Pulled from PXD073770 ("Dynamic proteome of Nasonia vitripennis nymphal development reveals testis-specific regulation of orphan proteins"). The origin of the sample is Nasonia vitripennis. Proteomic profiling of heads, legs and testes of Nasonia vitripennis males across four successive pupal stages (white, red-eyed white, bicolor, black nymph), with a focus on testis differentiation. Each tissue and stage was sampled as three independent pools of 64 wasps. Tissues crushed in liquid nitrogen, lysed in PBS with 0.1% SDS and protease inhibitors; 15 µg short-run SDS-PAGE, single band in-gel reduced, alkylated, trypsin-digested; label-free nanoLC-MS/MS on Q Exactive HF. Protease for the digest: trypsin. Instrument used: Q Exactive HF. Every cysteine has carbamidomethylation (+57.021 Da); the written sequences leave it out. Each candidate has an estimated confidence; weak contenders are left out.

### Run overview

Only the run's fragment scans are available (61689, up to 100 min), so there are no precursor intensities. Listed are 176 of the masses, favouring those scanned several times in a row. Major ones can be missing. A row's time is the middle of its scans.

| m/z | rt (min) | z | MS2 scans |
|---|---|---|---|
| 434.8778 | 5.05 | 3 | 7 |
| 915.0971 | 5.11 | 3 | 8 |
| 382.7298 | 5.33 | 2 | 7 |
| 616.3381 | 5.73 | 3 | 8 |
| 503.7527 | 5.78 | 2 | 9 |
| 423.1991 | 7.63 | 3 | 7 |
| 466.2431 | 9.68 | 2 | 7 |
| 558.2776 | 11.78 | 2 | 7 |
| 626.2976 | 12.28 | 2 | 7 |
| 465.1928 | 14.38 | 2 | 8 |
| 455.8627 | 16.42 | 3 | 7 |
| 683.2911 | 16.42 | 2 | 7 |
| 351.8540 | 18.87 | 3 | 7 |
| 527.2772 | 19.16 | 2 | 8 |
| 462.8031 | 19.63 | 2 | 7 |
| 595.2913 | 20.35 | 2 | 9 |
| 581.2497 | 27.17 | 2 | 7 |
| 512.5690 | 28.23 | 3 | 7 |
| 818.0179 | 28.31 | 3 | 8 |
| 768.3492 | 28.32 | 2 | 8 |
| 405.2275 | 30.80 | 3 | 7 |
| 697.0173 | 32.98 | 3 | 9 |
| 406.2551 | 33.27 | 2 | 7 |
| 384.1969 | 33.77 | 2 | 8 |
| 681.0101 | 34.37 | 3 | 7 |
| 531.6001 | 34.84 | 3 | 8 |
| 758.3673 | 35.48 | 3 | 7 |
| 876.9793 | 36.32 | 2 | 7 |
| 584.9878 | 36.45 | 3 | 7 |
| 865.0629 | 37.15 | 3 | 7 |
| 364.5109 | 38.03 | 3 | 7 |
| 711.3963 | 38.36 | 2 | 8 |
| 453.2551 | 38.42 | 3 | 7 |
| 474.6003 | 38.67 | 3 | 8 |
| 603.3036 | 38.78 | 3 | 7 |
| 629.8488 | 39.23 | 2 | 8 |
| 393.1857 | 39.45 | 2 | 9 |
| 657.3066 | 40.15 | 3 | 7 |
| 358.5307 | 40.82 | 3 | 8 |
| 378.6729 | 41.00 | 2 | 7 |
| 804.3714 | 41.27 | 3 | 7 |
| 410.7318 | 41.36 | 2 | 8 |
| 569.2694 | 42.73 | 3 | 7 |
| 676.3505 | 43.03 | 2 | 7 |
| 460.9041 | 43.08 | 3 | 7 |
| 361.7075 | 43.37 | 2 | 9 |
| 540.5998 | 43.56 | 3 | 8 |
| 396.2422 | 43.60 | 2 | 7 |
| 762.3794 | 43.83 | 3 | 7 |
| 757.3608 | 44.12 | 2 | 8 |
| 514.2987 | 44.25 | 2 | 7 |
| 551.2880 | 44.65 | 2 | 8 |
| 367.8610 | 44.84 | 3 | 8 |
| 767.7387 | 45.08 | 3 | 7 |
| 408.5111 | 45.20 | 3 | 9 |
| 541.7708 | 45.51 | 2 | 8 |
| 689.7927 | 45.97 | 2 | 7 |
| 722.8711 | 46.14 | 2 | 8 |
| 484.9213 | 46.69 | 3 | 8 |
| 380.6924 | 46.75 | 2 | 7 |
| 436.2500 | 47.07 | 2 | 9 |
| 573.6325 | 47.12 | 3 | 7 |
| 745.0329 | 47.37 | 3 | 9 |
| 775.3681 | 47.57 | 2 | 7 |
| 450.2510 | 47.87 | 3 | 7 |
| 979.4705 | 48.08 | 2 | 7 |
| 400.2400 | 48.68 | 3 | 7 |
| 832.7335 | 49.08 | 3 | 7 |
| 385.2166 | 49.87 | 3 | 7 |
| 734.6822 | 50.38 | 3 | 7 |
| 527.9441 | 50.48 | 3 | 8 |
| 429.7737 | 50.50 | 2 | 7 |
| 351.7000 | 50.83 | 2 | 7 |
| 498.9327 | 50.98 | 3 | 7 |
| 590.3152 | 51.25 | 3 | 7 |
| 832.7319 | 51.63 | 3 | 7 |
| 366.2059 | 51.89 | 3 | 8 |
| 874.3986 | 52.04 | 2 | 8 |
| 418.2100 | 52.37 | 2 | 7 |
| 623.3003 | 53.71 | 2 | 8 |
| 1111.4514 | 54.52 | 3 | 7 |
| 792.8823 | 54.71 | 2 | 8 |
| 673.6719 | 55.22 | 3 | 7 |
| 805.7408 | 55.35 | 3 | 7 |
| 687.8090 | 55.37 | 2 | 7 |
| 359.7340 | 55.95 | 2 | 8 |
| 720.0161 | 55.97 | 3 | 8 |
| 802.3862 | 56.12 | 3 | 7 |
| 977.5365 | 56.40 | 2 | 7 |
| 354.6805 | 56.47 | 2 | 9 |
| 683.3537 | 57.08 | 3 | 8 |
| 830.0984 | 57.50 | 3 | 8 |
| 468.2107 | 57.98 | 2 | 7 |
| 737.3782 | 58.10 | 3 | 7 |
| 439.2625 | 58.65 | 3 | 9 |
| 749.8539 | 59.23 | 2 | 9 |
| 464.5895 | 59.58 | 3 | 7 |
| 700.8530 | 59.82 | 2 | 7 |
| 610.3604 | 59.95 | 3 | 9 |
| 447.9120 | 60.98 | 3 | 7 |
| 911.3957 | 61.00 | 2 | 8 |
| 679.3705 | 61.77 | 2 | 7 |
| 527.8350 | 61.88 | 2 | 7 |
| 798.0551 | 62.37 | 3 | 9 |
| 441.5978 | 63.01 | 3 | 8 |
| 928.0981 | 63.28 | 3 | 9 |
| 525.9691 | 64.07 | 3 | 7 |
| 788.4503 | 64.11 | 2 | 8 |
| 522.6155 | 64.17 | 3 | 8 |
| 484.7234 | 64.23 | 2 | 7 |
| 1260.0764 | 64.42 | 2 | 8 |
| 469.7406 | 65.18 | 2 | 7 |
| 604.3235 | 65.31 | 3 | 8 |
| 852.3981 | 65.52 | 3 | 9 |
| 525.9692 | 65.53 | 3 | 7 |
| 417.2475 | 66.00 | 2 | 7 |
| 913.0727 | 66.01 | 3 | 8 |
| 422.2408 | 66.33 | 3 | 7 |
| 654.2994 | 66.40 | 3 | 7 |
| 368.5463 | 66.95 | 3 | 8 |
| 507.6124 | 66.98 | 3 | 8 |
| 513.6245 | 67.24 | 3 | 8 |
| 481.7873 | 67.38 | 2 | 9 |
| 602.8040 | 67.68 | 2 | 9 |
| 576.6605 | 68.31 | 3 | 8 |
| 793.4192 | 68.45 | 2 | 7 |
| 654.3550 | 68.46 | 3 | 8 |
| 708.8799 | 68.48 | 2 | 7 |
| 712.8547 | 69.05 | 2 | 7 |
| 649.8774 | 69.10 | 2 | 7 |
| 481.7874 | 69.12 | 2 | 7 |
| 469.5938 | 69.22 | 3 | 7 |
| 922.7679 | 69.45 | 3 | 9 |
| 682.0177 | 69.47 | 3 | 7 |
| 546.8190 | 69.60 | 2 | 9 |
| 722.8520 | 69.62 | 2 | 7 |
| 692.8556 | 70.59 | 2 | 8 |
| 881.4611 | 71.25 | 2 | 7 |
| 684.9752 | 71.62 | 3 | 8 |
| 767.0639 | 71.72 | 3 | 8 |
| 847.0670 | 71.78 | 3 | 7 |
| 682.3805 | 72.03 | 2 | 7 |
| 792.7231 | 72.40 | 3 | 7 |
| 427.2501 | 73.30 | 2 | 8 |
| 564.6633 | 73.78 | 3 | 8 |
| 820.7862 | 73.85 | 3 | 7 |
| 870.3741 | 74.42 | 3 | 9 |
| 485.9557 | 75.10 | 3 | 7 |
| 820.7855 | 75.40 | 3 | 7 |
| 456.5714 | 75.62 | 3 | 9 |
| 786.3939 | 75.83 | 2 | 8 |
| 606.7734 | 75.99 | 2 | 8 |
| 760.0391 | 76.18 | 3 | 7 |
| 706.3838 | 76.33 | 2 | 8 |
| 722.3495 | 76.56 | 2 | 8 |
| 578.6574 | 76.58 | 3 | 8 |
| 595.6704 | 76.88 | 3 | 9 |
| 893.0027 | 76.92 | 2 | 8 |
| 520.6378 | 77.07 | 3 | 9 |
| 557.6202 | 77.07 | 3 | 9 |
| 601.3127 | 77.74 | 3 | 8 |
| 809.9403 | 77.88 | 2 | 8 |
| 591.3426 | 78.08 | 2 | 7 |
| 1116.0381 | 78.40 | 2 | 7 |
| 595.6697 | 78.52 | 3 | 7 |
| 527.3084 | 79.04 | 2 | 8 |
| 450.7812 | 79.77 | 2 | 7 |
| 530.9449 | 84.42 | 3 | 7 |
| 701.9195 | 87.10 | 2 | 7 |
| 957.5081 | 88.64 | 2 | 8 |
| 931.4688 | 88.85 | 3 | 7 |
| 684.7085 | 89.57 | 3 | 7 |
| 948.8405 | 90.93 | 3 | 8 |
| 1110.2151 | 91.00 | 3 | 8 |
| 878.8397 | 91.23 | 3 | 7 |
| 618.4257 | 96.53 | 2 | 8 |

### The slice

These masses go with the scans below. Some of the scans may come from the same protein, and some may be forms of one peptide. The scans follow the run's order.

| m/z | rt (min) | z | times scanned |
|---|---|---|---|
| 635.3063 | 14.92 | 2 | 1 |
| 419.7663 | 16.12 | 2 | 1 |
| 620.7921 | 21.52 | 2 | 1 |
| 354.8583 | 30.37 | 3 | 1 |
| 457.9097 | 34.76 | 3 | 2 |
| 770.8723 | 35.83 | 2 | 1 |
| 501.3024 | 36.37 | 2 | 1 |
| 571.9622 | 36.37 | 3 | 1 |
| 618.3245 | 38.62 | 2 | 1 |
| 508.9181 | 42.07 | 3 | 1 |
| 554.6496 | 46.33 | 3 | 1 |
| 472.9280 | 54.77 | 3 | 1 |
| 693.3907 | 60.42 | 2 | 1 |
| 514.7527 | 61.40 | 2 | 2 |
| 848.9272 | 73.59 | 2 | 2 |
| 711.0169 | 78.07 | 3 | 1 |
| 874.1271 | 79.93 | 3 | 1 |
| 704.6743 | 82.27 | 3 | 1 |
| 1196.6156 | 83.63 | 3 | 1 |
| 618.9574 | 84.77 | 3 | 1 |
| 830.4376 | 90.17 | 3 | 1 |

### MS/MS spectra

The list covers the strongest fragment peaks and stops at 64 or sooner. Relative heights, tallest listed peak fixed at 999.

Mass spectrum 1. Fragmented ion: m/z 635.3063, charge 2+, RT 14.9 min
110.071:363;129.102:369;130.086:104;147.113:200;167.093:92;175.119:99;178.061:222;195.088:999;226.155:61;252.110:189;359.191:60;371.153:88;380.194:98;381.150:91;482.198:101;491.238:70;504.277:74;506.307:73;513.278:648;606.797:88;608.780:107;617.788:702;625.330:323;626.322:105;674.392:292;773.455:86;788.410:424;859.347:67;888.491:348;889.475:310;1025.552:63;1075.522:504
ID: GHGETPSIDQTK (confidence 0.99)
Source protein: mRNA guanylyltransferase (A0A7M7HC32)
Explained peaks: 110.071 -> imm. H | 129.102 -> y1-H2O | 130.086 -> y1-NH3 | 147.113 -> y1 | 167.093 -> a2 | 195.088 -> b2 | 252.110 -> b3 | 359.191 -> y3-NH3 | 381.150 -> b4 | 482.198 -> b5 | 491.238 -> y4 | 606.797 -> y11^2+ | 788.410 -> y7 | 889.475 -> y8 | 1075.522 -> y10
Probably mixed in: EIHDVSKGNLR [z=2] - 175.119 -> y1 | 380.194 -> b3 | 674.392 -> y6 | 888.491 -> y8 | 1025.552 -> y9

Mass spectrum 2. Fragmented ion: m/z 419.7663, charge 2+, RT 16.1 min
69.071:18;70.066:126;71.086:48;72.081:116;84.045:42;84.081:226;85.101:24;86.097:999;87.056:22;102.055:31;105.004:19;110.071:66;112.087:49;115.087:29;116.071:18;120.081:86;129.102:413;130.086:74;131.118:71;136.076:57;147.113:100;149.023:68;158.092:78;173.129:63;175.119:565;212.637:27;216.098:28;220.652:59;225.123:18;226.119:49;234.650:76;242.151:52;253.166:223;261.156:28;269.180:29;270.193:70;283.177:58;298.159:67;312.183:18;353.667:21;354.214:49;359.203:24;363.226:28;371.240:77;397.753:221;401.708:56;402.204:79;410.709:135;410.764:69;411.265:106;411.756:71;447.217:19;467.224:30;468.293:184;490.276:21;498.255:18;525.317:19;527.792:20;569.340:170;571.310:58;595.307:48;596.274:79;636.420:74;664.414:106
ID: IRTPPVR (confidence 0.98)
Source protein: 40S ribosomal protein S26 (A0A7M7G8W5)
Explained peaks: 70.066 -> imm. P | 72.081 -> imm. V | 86.097 -> imm. L/I | 112.087 -> imm. R-NH3 | 158.092 -> y1-NH3 | 175.119 -> y1 | 234.650 -> b4^2+ | 253.166 -> b2-NH3 | 270.193 -> b2 | 283.177 -> b5^2+ | 354.214 -> b3-NH3 | 363.226 -> y6^2+ | 371.240 -> b3 | 410.764 -> precursor-H2O^2+ | 468.293 -> b4 | 569.340 -> y5 | 636.420 -> a6 | 664.414 -> b6

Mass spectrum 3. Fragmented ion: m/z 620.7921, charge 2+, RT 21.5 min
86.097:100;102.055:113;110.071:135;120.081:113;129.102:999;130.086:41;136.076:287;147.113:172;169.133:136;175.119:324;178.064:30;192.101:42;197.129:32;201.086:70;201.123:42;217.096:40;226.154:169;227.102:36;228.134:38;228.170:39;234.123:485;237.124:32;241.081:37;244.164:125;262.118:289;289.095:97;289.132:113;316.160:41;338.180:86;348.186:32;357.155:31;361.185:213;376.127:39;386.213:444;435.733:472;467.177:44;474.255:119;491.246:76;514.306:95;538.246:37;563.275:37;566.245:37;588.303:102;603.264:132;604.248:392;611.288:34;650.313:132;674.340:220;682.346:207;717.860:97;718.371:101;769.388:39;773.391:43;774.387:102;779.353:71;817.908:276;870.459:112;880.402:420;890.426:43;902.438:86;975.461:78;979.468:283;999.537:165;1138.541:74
ID: NFVTESSQNSK (confidence 0.99)
Source protein: BRCA1-associated ATM activator 1 (A0A7M7M7U6)
Explained peaks: 102.055 -> imm. E | 120.081 -> imm. F | 129.102 -> y1-H2O | 130.086 -> y1-NH3 | 147.113 -> y1 | 234.123 -> a2 | 262.118 -> b2 | 348.186 -> y3 | 361.185 -> b3 | 563.275 -> y5 | 650.313 -> y6 | 779.353 -> y7 | 880.402 -> y8 | 979.468 -> y9

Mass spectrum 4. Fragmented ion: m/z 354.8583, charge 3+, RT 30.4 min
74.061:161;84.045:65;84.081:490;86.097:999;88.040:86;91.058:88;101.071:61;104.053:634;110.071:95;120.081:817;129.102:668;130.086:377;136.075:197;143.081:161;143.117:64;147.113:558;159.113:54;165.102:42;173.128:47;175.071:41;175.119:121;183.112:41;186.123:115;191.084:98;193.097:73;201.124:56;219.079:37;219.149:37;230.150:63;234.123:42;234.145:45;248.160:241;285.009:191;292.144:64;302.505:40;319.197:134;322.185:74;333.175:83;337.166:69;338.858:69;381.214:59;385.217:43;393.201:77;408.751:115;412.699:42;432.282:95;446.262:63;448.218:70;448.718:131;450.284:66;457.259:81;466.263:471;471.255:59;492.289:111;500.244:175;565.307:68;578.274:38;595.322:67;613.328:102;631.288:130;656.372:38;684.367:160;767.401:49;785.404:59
ID: MDRLDLATK (confidence 0.99)
Source protein: Coatomer subunit epsilon (100113719, A0A7M7LJG4)
Explained peaks: 74.061 -> y1^2+ | 84.081 -> imm. K-NH3 | 86.097 -> imm. L/I | 88.040 -> imm. D | 104.053 -> imm. M | 129.102 -> y1-H2O | 130.086 -> y1-NH3 | 147.113 -> y1 | 219.079 -> a2 | 230.150 -> y2-H2O | 248.160 -> y2 | 319.197 -> y3 | 322.185 -> y6-NH3^2+ | 385.217 -> internal-DRL | 408.751 -> y7^2+ | 432.282 -> y4 | 457.259 -> y8-H2O^2+ | 466.263 -> y8^2+ | 500.244 -> internal-DRLD | 631.288 -> b5

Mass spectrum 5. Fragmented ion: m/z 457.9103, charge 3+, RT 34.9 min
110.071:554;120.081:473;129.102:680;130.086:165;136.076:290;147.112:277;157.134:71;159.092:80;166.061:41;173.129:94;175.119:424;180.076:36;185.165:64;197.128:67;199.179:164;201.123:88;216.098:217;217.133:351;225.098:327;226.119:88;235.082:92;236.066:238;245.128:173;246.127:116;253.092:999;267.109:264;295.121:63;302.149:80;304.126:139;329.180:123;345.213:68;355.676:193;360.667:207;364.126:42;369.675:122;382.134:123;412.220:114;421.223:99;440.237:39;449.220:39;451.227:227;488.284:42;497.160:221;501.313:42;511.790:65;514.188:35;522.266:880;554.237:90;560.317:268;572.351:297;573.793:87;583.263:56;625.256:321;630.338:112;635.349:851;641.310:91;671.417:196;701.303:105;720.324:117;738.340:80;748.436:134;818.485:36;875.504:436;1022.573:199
ID: DHPFGFVARPTK (confidence 0.99)
Source protein: UBC core domain-containing protein (A0A7M7HGQ6)
Explained peaks: 110.071 -> imm. H | 120.081 -> imm. F | 129.102 -> y1-H2O | 130.086 -> y1-NH3 | 147.112 -> y1 | 225.098 -> a2 | 235.082 -> b2-H2O | 253.092 -> b2 | 302.149 -> internal-PFG | 345.213 -> y3 | 449.220 -> internal-PFGF | 501.313 -> y4 | 511.790 -> y9^2+ | 554.237 -> b5 | 560.317 -> y10^2+ | 572.351 -> y5 | 671.417 -> y6 | 701.303 -> b6 | 818.485 -> y7 | 875.504 -> y8 | 1022.573 -> y9

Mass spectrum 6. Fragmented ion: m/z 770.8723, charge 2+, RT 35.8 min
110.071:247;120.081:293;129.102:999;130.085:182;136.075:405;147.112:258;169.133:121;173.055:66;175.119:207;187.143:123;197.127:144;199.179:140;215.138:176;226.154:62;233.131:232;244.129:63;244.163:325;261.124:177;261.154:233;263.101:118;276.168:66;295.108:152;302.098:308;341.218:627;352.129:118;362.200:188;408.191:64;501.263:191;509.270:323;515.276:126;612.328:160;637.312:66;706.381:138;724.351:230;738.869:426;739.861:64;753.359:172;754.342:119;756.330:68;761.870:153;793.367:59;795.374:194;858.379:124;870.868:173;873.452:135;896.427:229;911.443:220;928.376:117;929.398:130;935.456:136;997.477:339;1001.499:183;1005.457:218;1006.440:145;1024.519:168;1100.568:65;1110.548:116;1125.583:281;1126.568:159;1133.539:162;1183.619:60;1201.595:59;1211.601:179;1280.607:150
ID: M[+15.9949]IFKDDYPSSPPK (confidence 0.99)
Source protein: UBC core domain-containing protein (A0A7M7HGQ6)
Explained peaks: 120.081 -> imm. F | 129.102 -> y1-H2O | 130.085 -> y1-NH3 | 136.075 -> imm. Y | 147.112 -> y1 | 197.127 -> b2-CH4SO | 226.154 -> y2-H2O | 233.131 -> a2 | 244.163 -> y2 | 261.124 -> b2 | 341.218 -> y3 | 408.191 -> b3 | 515.276 -> y5 | 612.328 -> y6 | 738.869 -> precursor-CH4SO^2+ | 929.398 -> b7 | 1133.539 -> y10 | 1280.607 -> y11

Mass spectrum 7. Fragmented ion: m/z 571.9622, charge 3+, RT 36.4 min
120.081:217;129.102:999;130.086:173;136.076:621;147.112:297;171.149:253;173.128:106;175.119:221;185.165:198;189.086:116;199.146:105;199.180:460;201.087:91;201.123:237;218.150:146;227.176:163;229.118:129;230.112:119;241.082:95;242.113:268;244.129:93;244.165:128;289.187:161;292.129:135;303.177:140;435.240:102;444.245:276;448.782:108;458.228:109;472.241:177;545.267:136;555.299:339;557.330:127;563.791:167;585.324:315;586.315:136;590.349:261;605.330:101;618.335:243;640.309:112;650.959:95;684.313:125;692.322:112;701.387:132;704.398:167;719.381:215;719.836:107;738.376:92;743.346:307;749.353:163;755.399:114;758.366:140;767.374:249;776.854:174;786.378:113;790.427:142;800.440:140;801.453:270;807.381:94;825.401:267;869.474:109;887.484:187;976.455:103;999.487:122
ID: LLAEYFAHPDHRDK isolated at M+2 (confidence 0.55)
Source protein: Coatomer subunit epsilon (100113719, A0A7M7LJG4), if the peptide is right
Explained peaks: 120.081 -> imm. F | 129.102 -> y1-H2O | 130.086 -> y1-NH3 | 136.076 -> imm. Y | 147.112 -> y1 | 199.180 -> a2 | 227.176 -> b2 | 244.129 -> y2-H2O | 555.299 -> y4 | 719.381 -> b6-H2O | 743.346 -> y12^2+ | 767.374 -> y6

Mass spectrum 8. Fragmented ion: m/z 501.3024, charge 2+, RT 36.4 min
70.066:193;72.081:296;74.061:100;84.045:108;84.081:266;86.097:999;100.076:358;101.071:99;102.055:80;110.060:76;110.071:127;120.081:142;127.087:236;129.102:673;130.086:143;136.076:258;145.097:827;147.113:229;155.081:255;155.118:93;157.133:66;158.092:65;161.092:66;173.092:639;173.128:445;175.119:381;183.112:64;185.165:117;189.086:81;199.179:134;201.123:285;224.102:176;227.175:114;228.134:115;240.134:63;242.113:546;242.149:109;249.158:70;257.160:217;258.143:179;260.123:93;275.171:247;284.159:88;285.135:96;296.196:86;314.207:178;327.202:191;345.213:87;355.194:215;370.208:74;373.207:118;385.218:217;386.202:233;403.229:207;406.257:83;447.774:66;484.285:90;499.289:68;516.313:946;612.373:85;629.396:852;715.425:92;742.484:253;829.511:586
ID: ATSLILQQK (confidence 0.99)
Source protein: Coatomer subunit epsilon (100113719, A0A7M7LJG4)
Explained peaks: 74.061 -> imm. T | 84.045 -> imm. Q-NH3 | 84.081 -> imm. K-NH3 | 86.097 -> imm. L/I | 101.071 -> imm. Q | 129.102 -> y1-H2O | 130.086 -> y1-NH3 | 145.097 -> a2 | 147.113 -> y1 | 155.081 -> b2-H2O | 161.092 -> internal-TS-CO | 173.092 -> b2 | 173.128 -> internal-SL-CO | 183.112 -> internal-SL-H2O | 189.086 -> internal-TS | 199.179 -> internal-LI-CO | 201.123 -> internal-SL | 227.175 -> internal-LI | 242.113 -> b3-H2O | 242.149 -> internal-LQ | 257.160 -> y2-H2O | 258.143 -> y2-NH3 | 260.123 -> b3 | 275.171 -> y2 | 296.196 -> internal-SLI-H2O | 314.207 -> internal-SLI | 345.213 -> a4 | 355.194 -> b4-H2O | 370.208 -> internal-LQQ | 373.207 -> b4 | 385.218 -> y3-H2O | 386.202 -> y3-NH3 | 403.229 -> y3 | 406.257 -> y7-H2O^2+ | 499.289 -> y4-NH3 | 516.313 -> y4 | 612.373 -> y5-NH3 | 629.396 -> y5 | 742.484 -> y6 | 829.511 -> y7

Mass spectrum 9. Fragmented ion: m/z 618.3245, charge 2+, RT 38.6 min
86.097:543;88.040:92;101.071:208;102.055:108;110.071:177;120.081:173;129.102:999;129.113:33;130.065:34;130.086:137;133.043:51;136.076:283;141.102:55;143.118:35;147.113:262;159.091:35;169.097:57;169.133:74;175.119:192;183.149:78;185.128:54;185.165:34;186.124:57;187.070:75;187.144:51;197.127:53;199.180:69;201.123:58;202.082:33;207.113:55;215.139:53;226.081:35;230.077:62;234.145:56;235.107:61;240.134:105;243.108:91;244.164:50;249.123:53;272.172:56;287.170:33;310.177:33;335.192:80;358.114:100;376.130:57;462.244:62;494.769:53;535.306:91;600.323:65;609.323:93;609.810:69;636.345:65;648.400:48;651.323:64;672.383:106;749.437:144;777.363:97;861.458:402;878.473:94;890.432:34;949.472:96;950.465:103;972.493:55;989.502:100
ID: KGTPWEGGLYK (confidence 0.90)
Source protein: UBC core domain-containing protein (A0A7M7HGQ6)
Explained peaks: 86.097 -> imm. L/I | 102.055 -> imm. E | 129.102 -> y1-H2O | 130.086 -> y1-NH3 | 136.076 -> imm. Y | 147.113 -> y1 | 159.091 -> imm. W | 169.097 -> b2-NH3 | 186.124 -> b2 | 287.170 -> b3 | 310.177 -> y2 | 609.323 -> precursor-H2O^2+ | 609.810 -> precursor-NH3^2+ | 949.472 -> y8

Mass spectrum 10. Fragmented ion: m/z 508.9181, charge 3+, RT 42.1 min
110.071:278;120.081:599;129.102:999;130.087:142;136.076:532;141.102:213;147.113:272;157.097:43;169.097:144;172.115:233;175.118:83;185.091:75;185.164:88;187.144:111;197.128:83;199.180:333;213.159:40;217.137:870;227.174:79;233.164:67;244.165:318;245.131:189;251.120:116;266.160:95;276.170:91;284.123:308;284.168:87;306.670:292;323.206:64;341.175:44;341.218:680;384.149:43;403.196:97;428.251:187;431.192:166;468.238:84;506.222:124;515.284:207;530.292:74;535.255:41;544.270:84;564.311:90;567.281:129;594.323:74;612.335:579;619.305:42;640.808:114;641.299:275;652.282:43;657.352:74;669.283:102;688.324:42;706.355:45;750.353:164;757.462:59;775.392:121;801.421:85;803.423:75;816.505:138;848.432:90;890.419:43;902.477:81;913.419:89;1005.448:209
Relative to scan 6, the neutral mass is about 16.00 Da lighter. Recurring here: that scan's y1, y2, y3, y5 and y6. Shifted by that mass: that scan's b2 to 245.131, b7 to 913.419.
ID: MIFKDDYPSSPPK (confidence 0.99)
Source protein: UBC core domain-containing protein (A0A7M7HGQ6)
Explained peaks: 120.081 -> imm. F | 129.102 -> y1-H2O | 130.087 -> y1-NH3 | 136.076 -> imm. Y | 147.113 -> y1 | 157.097 -> internal-PS-CO | 185.091 -> internal-PS | 217.137 -> a2 | 244.165 -> y2 | 245.131 -> b2 | 276.170 -> internal-FK | 306.670 -> y6^2+ | 323.206 -> y3-H2O | 341.218 -> y3 | 428.251 -> y4 | 506.222 -> internal-FKDD | 515.284 -> y5 | 567.281 -> y10^2+ | 594.323 -> y6-H2O | 612.335 -> y6 | 640.808 -> y11^2+ | 641.299 -> b11^2+ | 750.353 -> b6 | 775.392 -> y7 | 890.419 -> y8 | 913.419 -> b7 | 1005.448 -> y9

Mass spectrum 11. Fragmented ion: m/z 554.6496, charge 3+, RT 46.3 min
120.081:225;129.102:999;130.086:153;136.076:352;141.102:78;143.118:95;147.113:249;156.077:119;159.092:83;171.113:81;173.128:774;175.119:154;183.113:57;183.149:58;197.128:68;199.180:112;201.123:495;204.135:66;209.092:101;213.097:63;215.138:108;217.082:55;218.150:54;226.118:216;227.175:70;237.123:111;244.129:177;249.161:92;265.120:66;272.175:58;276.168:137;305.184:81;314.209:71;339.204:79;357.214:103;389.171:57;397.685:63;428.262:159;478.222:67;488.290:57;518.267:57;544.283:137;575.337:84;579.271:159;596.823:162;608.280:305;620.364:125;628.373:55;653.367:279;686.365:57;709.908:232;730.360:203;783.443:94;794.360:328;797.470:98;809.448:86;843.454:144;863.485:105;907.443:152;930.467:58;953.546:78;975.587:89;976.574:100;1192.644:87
ID: DKILSEIDKTTISAK (confidence 0.99)
Source protein: Coatomer subunit epsilon (100113719, A0A7M7LJG4)
Explained peaks: 129.102 -> y1-H2O | 130.086 -> y1-NH3 | 147.113 -> y1 | 201.123 -> y2-NH3 | 218.150 -> y2 | 226.118 -> b2-H2O | 244.129 -> b2 | 305.184 -> y3 | 314.209 -> internal-ILS | 339.204 -> b3-H2O | 357.214 -> b3 | 596.823 -> y11^2+ | 620.364 -> y6 | 653.367 -> y12^2+ | 686.365 -> b6 | 709.908 -> y13^2+ | 863.485 -> y8 | 976.574 -> y9 | 1192.644 -> y11

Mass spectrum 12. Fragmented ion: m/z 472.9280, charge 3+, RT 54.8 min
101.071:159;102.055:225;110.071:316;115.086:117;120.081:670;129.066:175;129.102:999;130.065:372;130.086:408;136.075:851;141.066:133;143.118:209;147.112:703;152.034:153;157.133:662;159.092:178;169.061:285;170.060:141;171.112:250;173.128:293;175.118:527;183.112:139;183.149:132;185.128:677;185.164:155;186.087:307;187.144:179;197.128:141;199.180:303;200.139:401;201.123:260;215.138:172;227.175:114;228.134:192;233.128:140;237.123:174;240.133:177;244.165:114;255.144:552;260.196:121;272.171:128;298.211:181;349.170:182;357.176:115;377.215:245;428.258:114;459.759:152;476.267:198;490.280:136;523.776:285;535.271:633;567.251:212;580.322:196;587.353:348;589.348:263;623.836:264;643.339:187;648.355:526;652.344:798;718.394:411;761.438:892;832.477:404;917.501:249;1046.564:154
ID: LGSLEGELRDSLK (confidence 0.99)
Source protein: Defective in cullin neddylation protein (A0A7M7G708)
Explained peaks: 102.055 -> imm. E | 129.102 -> y1-H2O | 130.086 -> y1-NH3 | 143.118 -> a2 | 147.112 -> y1 | 171.112 -> b2 | 240.133 -> b3-H2O | 260.196 -> y2 | 523.776 -> y9^2+ | 580.322 -> y10^2+ | 623.836 -> y11^2+ | 643.339 -> y12-H2O^2+ | 652.344 -> y12^2+ | 917.501 -> y8
Probably mixed in: LALLSVSDK [z=2] - 185.128 -> b2 | 298.211 -> b3 | 349.170 -> y3 | 535.271 -> y5 | 648.355 -> y6 | 761.438 -> y7 | 832.477 -> y8

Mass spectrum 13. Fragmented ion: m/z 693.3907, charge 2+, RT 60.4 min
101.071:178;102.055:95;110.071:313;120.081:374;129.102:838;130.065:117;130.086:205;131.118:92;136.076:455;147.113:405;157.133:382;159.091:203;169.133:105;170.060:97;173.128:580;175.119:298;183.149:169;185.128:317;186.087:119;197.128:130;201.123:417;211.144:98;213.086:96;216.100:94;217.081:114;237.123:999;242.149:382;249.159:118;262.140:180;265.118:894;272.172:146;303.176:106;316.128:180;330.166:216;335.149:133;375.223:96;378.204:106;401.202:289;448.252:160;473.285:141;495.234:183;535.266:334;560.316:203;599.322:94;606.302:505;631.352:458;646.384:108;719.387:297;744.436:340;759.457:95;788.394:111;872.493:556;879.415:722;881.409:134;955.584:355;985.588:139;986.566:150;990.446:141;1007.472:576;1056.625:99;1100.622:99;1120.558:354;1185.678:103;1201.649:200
ID: AITDIQIASGIQR (confidence 0.99)
Source protein: mRNA guanylyltransferase (A0A7M7HC32)
Explained peaks: 101.071 -> imm. Q | 157.133 -> a2 | 175.119 -> y1 | 185.128 -> b2 | 303.176 -> y2 | 330.166 -> internal-ITD | 401.202 -> b4 | 473.285 -> y4 | 560.316 -> y5 | 631.352 -> y6 | 744.436 -> y7 | 872.493 -> y8 | 985.588 -> y9 | 1201.649 -> y11
Probably mixed in: TYIQCIASICR [z=2] - 265.118 -> b2 | 335.149 -> y2 | 378.204 -> b3 | 535.266 -> y4 | 606.302 -> y5 | 719.387 -> y6 | 879.415 -> y7 | 1007.472 -> y8 | 1120.558 -> y9

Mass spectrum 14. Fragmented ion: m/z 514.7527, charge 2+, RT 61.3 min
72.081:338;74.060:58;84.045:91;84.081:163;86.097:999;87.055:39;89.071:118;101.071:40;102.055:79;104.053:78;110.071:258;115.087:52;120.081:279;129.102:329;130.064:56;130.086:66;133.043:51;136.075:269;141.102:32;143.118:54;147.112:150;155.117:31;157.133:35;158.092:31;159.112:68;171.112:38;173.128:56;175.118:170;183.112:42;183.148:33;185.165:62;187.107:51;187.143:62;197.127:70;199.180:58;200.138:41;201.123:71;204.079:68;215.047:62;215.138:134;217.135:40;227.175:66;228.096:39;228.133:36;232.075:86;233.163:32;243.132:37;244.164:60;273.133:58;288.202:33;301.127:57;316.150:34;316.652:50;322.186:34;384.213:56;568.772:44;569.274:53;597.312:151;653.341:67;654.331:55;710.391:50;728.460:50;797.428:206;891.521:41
ID: ACSIFQFR (confidence 0.99)
Source protein: BRCA1-associated ATM activator 1 (A0A7M7M7U6)
Explained peaks: 84.045 -> imm. Q-NH3 | 86.097 -> imm. L/I | 101.071 -> imm. Q | 120.081 -> imm. F | 133.043 -> imm. C(cam) | 158.092 -> y1-NH3 | 175.118 -> y1 | 204.079 -> a2 | 232.075 -> b2 | 322.186 -> y2 | 597.312 -> y4 | 710.391 -> y5 | 797.428 -> y6

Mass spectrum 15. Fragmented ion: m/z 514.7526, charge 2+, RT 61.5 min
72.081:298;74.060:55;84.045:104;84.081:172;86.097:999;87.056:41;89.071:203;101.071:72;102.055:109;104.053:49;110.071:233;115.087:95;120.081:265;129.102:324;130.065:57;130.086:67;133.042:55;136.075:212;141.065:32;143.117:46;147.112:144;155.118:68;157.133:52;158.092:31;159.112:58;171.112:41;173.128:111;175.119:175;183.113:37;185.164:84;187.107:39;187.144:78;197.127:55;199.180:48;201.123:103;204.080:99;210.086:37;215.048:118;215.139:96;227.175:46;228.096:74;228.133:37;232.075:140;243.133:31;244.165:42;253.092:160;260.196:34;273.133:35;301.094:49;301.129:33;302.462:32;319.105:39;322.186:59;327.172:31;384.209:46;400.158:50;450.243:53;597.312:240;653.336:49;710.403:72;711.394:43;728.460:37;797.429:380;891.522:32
Same precursor as scan 14 and at about the same time. Recurring here: that scan's b2, y1, y2, y4, y5 and y6.
ID: ACSIFQFR (confidence 0.99)
Source protein: BRCA1-associated ATM activator 1 (A0A7M7M7U6)
Explained peaks: 84.045 -> imm. Q-NH3 | 86.097 -> imm. L/I | 101.071 -> imm. Q | 120.081 -> imm. F | 133.042 -> imm. C(cam) | 158.092 -> y1-NH3 | 175.119 -> y1 | 204.080 -> a2 | 232.075 -> b2 | 301.094 -> b3-H2O | 319.105 -> b3 | 322.186 -> y2 | 450.243 -> y3 | 597.312 -> y4 | 710.403 -> y5 | 797.429 -> y6

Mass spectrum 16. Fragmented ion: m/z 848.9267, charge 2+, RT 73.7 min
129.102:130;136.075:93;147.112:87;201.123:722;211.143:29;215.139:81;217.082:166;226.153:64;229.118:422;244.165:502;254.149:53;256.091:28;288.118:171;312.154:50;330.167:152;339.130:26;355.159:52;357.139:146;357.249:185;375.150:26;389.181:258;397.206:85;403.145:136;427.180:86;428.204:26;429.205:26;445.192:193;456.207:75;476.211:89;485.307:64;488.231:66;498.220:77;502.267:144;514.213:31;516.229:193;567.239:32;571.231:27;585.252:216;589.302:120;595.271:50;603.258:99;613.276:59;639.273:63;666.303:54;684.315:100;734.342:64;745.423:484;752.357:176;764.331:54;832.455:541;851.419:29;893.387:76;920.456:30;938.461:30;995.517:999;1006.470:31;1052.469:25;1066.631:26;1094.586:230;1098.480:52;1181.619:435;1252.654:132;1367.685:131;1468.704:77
ID: DITDASVYSPYQLPK (confidence 0.99)
Source protein: 40S ribosomal protein S26 (A0A7M7G8W5)
Explained peaks: 129.102 -> y1-H2O | 136.075 -> imm. Y | 147.112 -> y1 | 201.123 -> a2 | 211.143 -> internal-LP | 215.139 -> internal-IT | 217.082 -> internal-TD | 226.153 -> y2-H2O | 229.118 -> b2 | 244.165 -> y2 | 288.118 -> internal-TDA | 312.154 -> b3-H2O | 330.167 -> b3 | 357.249 -> y3 | 375.150 -> internal-TDAS | 389.181 -> internal-PYQ | 427.180 -> b4-H2O | 445.192 -> b4 | 476.211 -> internal-SPYQ | 485.307 -> y4 | 488.231 -> a5 | 498.220 -> b5-H2O | 502.267 -> internal-PYQL | 516.229 -> b5 | 585.252 -> b6-H2O | 603.258 -> b6 | 684.315 -> b7-H2O | 745.423 -> y6 | 832.455 -> y7 | 995.517 -> y8 | 1094.586 -> y9 | 1181.619 -> y10 | 1252.654 -> y11 | 1367.685 -> y12

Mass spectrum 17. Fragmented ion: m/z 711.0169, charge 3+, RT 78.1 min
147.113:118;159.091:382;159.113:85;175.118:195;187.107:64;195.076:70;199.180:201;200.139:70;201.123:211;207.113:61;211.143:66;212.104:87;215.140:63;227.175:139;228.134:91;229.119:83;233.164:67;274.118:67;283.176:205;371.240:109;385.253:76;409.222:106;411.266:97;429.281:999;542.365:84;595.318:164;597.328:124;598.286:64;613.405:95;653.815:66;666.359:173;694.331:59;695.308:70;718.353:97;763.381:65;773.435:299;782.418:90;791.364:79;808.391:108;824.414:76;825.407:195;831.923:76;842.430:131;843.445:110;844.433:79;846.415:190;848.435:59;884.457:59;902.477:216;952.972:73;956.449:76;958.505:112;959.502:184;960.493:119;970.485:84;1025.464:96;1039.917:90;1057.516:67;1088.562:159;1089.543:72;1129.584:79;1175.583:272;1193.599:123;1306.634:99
ID: NPDGTLNLMSWECAIPGKK (confidence 0.99)
Source protein: UBC core domain-containing protein (A0A7M7HGQ6)
Explained peaks: 147.113 -> y1 | 159.091 -> imm. W | 195.076 -> b2-NH3 | 200.139 -> internal-LN-CO | 211.143 -> internal-IP | 212.104 -> b2 | 215.140 -> internal-TL | 228.134 -> internal-LN | 274.118 -> internal-SW | 283.176 -> internal-PGK | 429.281 -> y4 | 542.365 -> y5 | 598.286 -> b6 | 613.405 -> y6 | 653.815 -> y11^2+ | 695.308 -> b7-NH3 | 773.435 -> y7 | 808.391 -> b8-NH3 | 825.407 -> b8 | 884.457 -> y8-H2O | 902.477 -> y8 | 956.449 -> b9 | 1025.464 -> b10-H2O | 1088.562 -> y9 | 1175.583 -> y10 | 1306.634 -> y11

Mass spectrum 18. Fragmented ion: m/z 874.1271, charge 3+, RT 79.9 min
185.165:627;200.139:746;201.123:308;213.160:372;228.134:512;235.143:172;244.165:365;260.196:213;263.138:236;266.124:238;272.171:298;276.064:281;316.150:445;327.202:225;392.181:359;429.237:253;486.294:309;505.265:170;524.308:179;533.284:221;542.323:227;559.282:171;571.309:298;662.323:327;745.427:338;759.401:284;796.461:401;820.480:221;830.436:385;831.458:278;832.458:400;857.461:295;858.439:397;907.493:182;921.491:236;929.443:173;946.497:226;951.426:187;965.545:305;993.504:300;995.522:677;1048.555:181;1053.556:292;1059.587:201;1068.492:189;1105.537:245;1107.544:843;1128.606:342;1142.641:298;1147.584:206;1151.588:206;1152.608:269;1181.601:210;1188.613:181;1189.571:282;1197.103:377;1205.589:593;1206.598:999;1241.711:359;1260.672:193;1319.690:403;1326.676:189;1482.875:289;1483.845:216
Compared with scan 16, the neutral mass is about 923.52 Da heavier. Recurring here: that scan's y2, y6, y7, y8 and y10.
ID: NIVEAAAVRDITDASVYSPYQLPK (confidence 0.90)
Source protein: 40S ribosomal protein S26 (A0A7M7G8W5)
Explained peaks: 200.139 -> a2 | 228.134 -> b2 | 244.165 -> y2 | 327.202 -> b3 | 745.427 -> y6 | 832.458 -> y7 | 907.493 -> b9-NH3 | 995.522 -> y8 | 1147.584 -> y21^2+ | 1181.601 -> y10 | 1188.613 -> y22-NH3^2+ | 1197.103 -> y22^2+

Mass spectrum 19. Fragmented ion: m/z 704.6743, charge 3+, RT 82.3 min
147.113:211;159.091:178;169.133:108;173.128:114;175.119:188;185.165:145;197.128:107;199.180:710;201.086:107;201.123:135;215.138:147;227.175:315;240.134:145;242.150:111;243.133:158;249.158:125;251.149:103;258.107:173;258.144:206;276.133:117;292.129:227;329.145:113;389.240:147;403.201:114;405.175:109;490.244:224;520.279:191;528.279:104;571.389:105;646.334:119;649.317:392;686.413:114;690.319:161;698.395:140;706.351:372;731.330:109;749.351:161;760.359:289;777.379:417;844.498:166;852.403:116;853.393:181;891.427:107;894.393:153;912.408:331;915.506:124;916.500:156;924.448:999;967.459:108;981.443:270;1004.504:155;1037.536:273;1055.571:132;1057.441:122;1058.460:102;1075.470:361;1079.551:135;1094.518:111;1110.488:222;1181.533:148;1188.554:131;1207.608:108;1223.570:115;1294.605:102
ID: EKYQEAYYIFQEMIEK (confidence 0.99)
Source protein: Coatomer subunit epsilon (100113719, A0A7M7LJG4)
Explained peaks: 147.113 -> y1 | 201.086 -> internal-EA | 215.138 -> internal-IE-CO | 240.134 -> b2-H2O | 243.133 -> internal-IE | 258.107 -> internal-QE | 258.144 -> b2 | 276.133 -> internal-FQ | 292.129 -> internal-YQ | 329.145 -> internal-QEA | 389.240 -> y3 | 403.201 -> b3-H2O | 405.175 -> internal-FQE | 520.279 -> y4 | 649.317 -> y5 | 731.330 -> b6-H2O | 749.351 -> b6 | 760.359 -> y6-NH3 | 777.379 -> y6 | 894.393 -> b7-H2O | 912.408 -> b7 | 924.448 -> y7 | 1037.536 -> y8 | 1075.470 -> b8 | 1188.554 -> b9

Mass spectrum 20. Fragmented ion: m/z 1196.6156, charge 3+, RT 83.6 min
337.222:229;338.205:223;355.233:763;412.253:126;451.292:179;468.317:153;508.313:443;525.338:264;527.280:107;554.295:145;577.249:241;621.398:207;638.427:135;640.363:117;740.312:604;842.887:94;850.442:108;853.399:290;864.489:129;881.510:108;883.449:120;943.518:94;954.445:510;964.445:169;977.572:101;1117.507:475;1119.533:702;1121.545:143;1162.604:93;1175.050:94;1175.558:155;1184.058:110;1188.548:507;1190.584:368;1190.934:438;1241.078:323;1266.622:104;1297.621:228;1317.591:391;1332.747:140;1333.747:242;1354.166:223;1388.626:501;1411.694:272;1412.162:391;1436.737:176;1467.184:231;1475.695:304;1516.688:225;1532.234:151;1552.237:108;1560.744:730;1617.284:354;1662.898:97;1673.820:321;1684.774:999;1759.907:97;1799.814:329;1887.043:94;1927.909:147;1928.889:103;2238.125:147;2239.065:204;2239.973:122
ID: QILLGIQDLLNEPNVKDPAQAEAYTIYCQNR (confidence 0.99)
Source protein: UBC core domain-containing protein (A0A7M7HGQ6)
Explained peaks: 337.222 -> b3-H2O | 338.205 -> b3-NH3 | 355.233 -> b3 | 412.253 -> internal-LGIQ | 451.292 -> b4-NH3 | 468.317 -> b4 | 508.313 -> b5-NH3 | 525.338 -> b5 | 554.295 -> internal-PNVKD | 577.249 -> y4 | 621.398 -> b6-NH3 | 638.427 -> b6 | 740.312 -> y5 | 842.887 -> y14^2+ | 853.399 -> y6 | 864.489 -> b8-NH3 | 881.510 -> b8 | 943.518 -> b17-H2O^2+ | 954.445 -> y7 | 964.445 -> y16^2+ | 977.572 -> b9-NH3 | 1117.507 -> y8 | 1119.533 -> y19^2+ | 1175.050 -> y20-H2O^2+ | 1175.558 -> y20-NH3^2+ | 1184.058 -> y20^2+ | 1188.548 -> y9 | 1190.934 -> precursor-NH3^3+ | 1241.078 -> y21^2+ | 1297.621 -> y22^2+ | 1317.591 -> y10 | 1332.747 -> b12-H2O | 1333.747 -> b12-NH3 | 1354.166 -> y23^2+ | 1388.626 -> y11 | 1411.694 -> y24^2+ | 1467.184 -> y25-NH3^2+ | 1475.695 -> y25^2+ | 1516.688 -> y12 | 1532.234 -> y26^2+ | 1552.237 -> y27-NH3^2+ | 1560.744 -> y27^2+ | 1617.284 -> y28^2+ | 1673.820 -> y29^2+ | 1684.774 -> y14 | 1799.814 -> y15 | 1887.043 -> b17-NH3 | 1927.909 -> y16

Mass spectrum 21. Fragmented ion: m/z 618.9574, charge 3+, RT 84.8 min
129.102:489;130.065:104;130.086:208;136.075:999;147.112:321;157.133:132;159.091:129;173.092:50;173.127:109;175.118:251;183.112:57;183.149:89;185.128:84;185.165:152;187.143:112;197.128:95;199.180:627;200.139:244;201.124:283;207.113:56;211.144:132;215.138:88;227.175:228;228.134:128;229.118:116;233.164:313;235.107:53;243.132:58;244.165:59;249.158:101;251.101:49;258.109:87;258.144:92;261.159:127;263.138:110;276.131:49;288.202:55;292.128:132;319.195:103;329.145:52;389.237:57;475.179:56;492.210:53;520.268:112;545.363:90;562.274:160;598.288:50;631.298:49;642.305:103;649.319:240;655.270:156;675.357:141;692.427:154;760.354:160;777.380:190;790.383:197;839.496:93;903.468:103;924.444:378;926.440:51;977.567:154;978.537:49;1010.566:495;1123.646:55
Against scan 19, the neutral mass is about 257.15 Da lighter. Shared peaks include scan 19's y1, y3, y5, y6 and y7. Shifted by that mass: scan 19's b6 to 492.210 (b4 here), b7 to 655.270 (b5 here).
ID: YQEAYYIFQEMIEK (confidence 0.99)
Source protein: Coatomer subunit epsilon (100113719, A0A7M7LJG4)
Explained peaks: 129.102 -> y1-H2O | 130.086 -> y1-NH3 | 136.075 -> imm. Y | 147.112 -> y1 | 258.144 -> y2-H2O | 292.128 -> b2 | 329.145 -> internal-QEA | 389.237 -> y3 | 475.179 -> b4-NH3 | 492.210 -> b4 | 649.319 -> y5 | 655.270 -> b5 | 760.354 -> y6-NH3 | 777.380 -> y6 | 924.444 -> y7

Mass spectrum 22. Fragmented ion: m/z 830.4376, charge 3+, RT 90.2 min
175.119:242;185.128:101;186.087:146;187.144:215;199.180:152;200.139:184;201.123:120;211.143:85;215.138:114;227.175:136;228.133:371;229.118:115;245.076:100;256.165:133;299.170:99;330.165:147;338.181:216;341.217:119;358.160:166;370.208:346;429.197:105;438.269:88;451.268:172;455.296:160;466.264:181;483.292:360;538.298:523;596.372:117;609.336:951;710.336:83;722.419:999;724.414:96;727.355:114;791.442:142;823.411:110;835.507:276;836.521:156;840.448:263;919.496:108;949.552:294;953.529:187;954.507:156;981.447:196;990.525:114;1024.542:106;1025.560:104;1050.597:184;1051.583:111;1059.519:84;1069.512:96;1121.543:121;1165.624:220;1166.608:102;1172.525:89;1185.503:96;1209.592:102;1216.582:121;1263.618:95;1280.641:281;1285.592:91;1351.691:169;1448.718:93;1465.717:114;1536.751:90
ID: AAINIIDEIANADDTNLLASIYR (confidence 0.99)
Source protein: BRCA1-associated ATM activator 1 (A0A7M7M7U6)
Explained peaks: 175.119 -> y1 | 185.128 -> internal-AI | 186.087 -> internal-AN | 199.180 -> internal-II-CO | 200.139 -> internal-IN-CO | 201.123 -> internal-SI | 227.175 -> internal-II | 228.133 -> internal-IN | 229.118 -> internal-ID | 245.076 -> internal-DE | 256.165 -> b3 | 299.170 -> internal-AIN | 338.181 -> y2 | 341.217 -> internal-INI | 358.160 -> internal-IDE | 370.208 -> b4 | 429.197 -> internal-DEIA | 451.268 -> y3 | 455.296 -> a5 | 466.264 -> b5-NH3 | 483.292 -> b5 | 538.298 -> y4 | 596.372 -> b6 | 609.336 -> y5 | 722.419 -> y6 | 823.411 -> b8-NH3 | 835.507 -> y7 | 840.448 -> b8 | 949.552 -> y8 | 953.529 -> b9 | 1050.597 -> y9 | 1165.624 -> y10 | 1263.618 -> y11-NH3 | 1280.641 -> y11 | 1351.691 -> y12 | 1448.718 -> y13-NH3 | 1465.717 -> y13 | 1536.751 -> y14

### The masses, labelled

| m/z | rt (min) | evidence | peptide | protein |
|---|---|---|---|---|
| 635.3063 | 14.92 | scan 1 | GHGETPSIDQTK | mRNA guanylyltransferase (A0A7M7HC32) |
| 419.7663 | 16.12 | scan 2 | IRTPPVR | 40S ribosomal protein S26 (A0A7M7G8W5) |
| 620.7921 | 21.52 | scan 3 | NFVTESSQNSK | BRCA1-associated ATM activator 1 (A0A7M7M7U6) |
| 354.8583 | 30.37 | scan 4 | MDRLDLATK | Coatomer subunit epsilon (A0A7M7LJG4) |
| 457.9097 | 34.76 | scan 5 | DHPFGFVARPTK | UBC core domain-containing protein (A0A7M7HGQ6) |
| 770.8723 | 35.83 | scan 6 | M[+15.9949]IFKDDYPSSPPK | UBC core domain-containing protein (A0A7M7HGQ6) |
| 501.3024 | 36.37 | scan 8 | ATSLILQQK | Coatomer subunit epsilon (A0A7M7LJG4) |
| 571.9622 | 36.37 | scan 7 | LLAEYFAHPDHRDK isolated at M+2 (uncertain) | Coatomer subunit epsilon (A0A7M7LJG4), if the peptide is right |
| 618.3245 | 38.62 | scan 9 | KGTPWEGGLYK | UBC core domain-containing protein (A0A7M7HGQ6) |
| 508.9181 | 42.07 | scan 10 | MIFKDDYPSSPPK | UBC core domain-containing protein (A0A7M7HGQ6) |
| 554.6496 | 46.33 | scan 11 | DKILSEIDKTTISAK | Coatomer subunit epsilon (A0A7M7LJG4) |
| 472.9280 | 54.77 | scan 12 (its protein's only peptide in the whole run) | LGSLEGELRDSLK | Defective in cullin neddylation protein (A0A7M7G708) (rests on one peptide) |
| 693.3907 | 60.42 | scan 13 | AITDIQIASGIQR | mRNA guanylyltransferase (A0A7M7HC32) |
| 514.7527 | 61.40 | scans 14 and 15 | ACSIFQFR | BRCA1-associated ATM activator 1 (A0A7M7M7U6) |
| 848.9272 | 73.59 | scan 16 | DITDASVYSPYQLPK | 40S ribosomal protein S26 (A0A7M7G8W5) |
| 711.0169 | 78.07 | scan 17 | NPDGTLNLMSWECAIPGKK | UBC core domain-containing protein (A0A7M7HGQ6) |
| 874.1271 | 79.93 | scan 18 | NIVEAAAVRDITDASVYSPYQLPK | 40S ribosomal protein S26 (A0A7M7G8W5) |
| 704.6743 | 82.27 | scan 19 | EKYQEAYYIFQEMIEK | Coatomer subunit epsilon (A0A7M7LJG4) |
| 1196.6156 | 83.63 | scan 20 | QILLGIQDLLNEPNVKDPAQAEAYTIYCQNR | UBC core domain-containing protein (A0A7M7HGQ6) |
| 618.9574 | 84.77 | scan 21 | YQEAYYIFQEMIEK | Coatomer subunit epsilon (A0A7M7LJG4) |
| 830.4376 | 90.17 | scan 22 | AAINIIDEIANADDTNLLASIYR | BRCA1-associated ATM activator 1 (A0A7M7M7U6) |

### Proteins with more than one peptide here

- Scans 1 and 13: 2 peptides of mRNA guanylyltransferase (A0A7M7HC32). These scans cover residues 101-112 and 250-262 of its 926 residues.
- Scans 2, 16 and 18: 3 peptides of 40S ribosomal protein S26 (A0A7M7G8W5). These scans cover residues 89-112 and 140-146 of its 160 residues.
- Scans 3, 14, 15 and 22: 3 peptides of BRCA1-associated ATM activator 1 (A0A7M7M7U6). These scans cover residues 104-111, 449-459 and 860-882 of its 960 residues.
- Scans 4, 8, 11, 19 and 21: 5 peptides of Coatomer subunit epsilon (100113719, A0A7M7LJG4). These scans cover residues 90-104, 150-158, 187-202 and 214-222 of its 301 residues. Scan 7 may belong here too.
- Scans 5, 6, 9, 10, 17 and 20: 5 peptides of UBC core domain-containing protein (A0A7M7HGQ6). These scans cover residues 19-59, 62-74 and 111-141 of its 159 residues.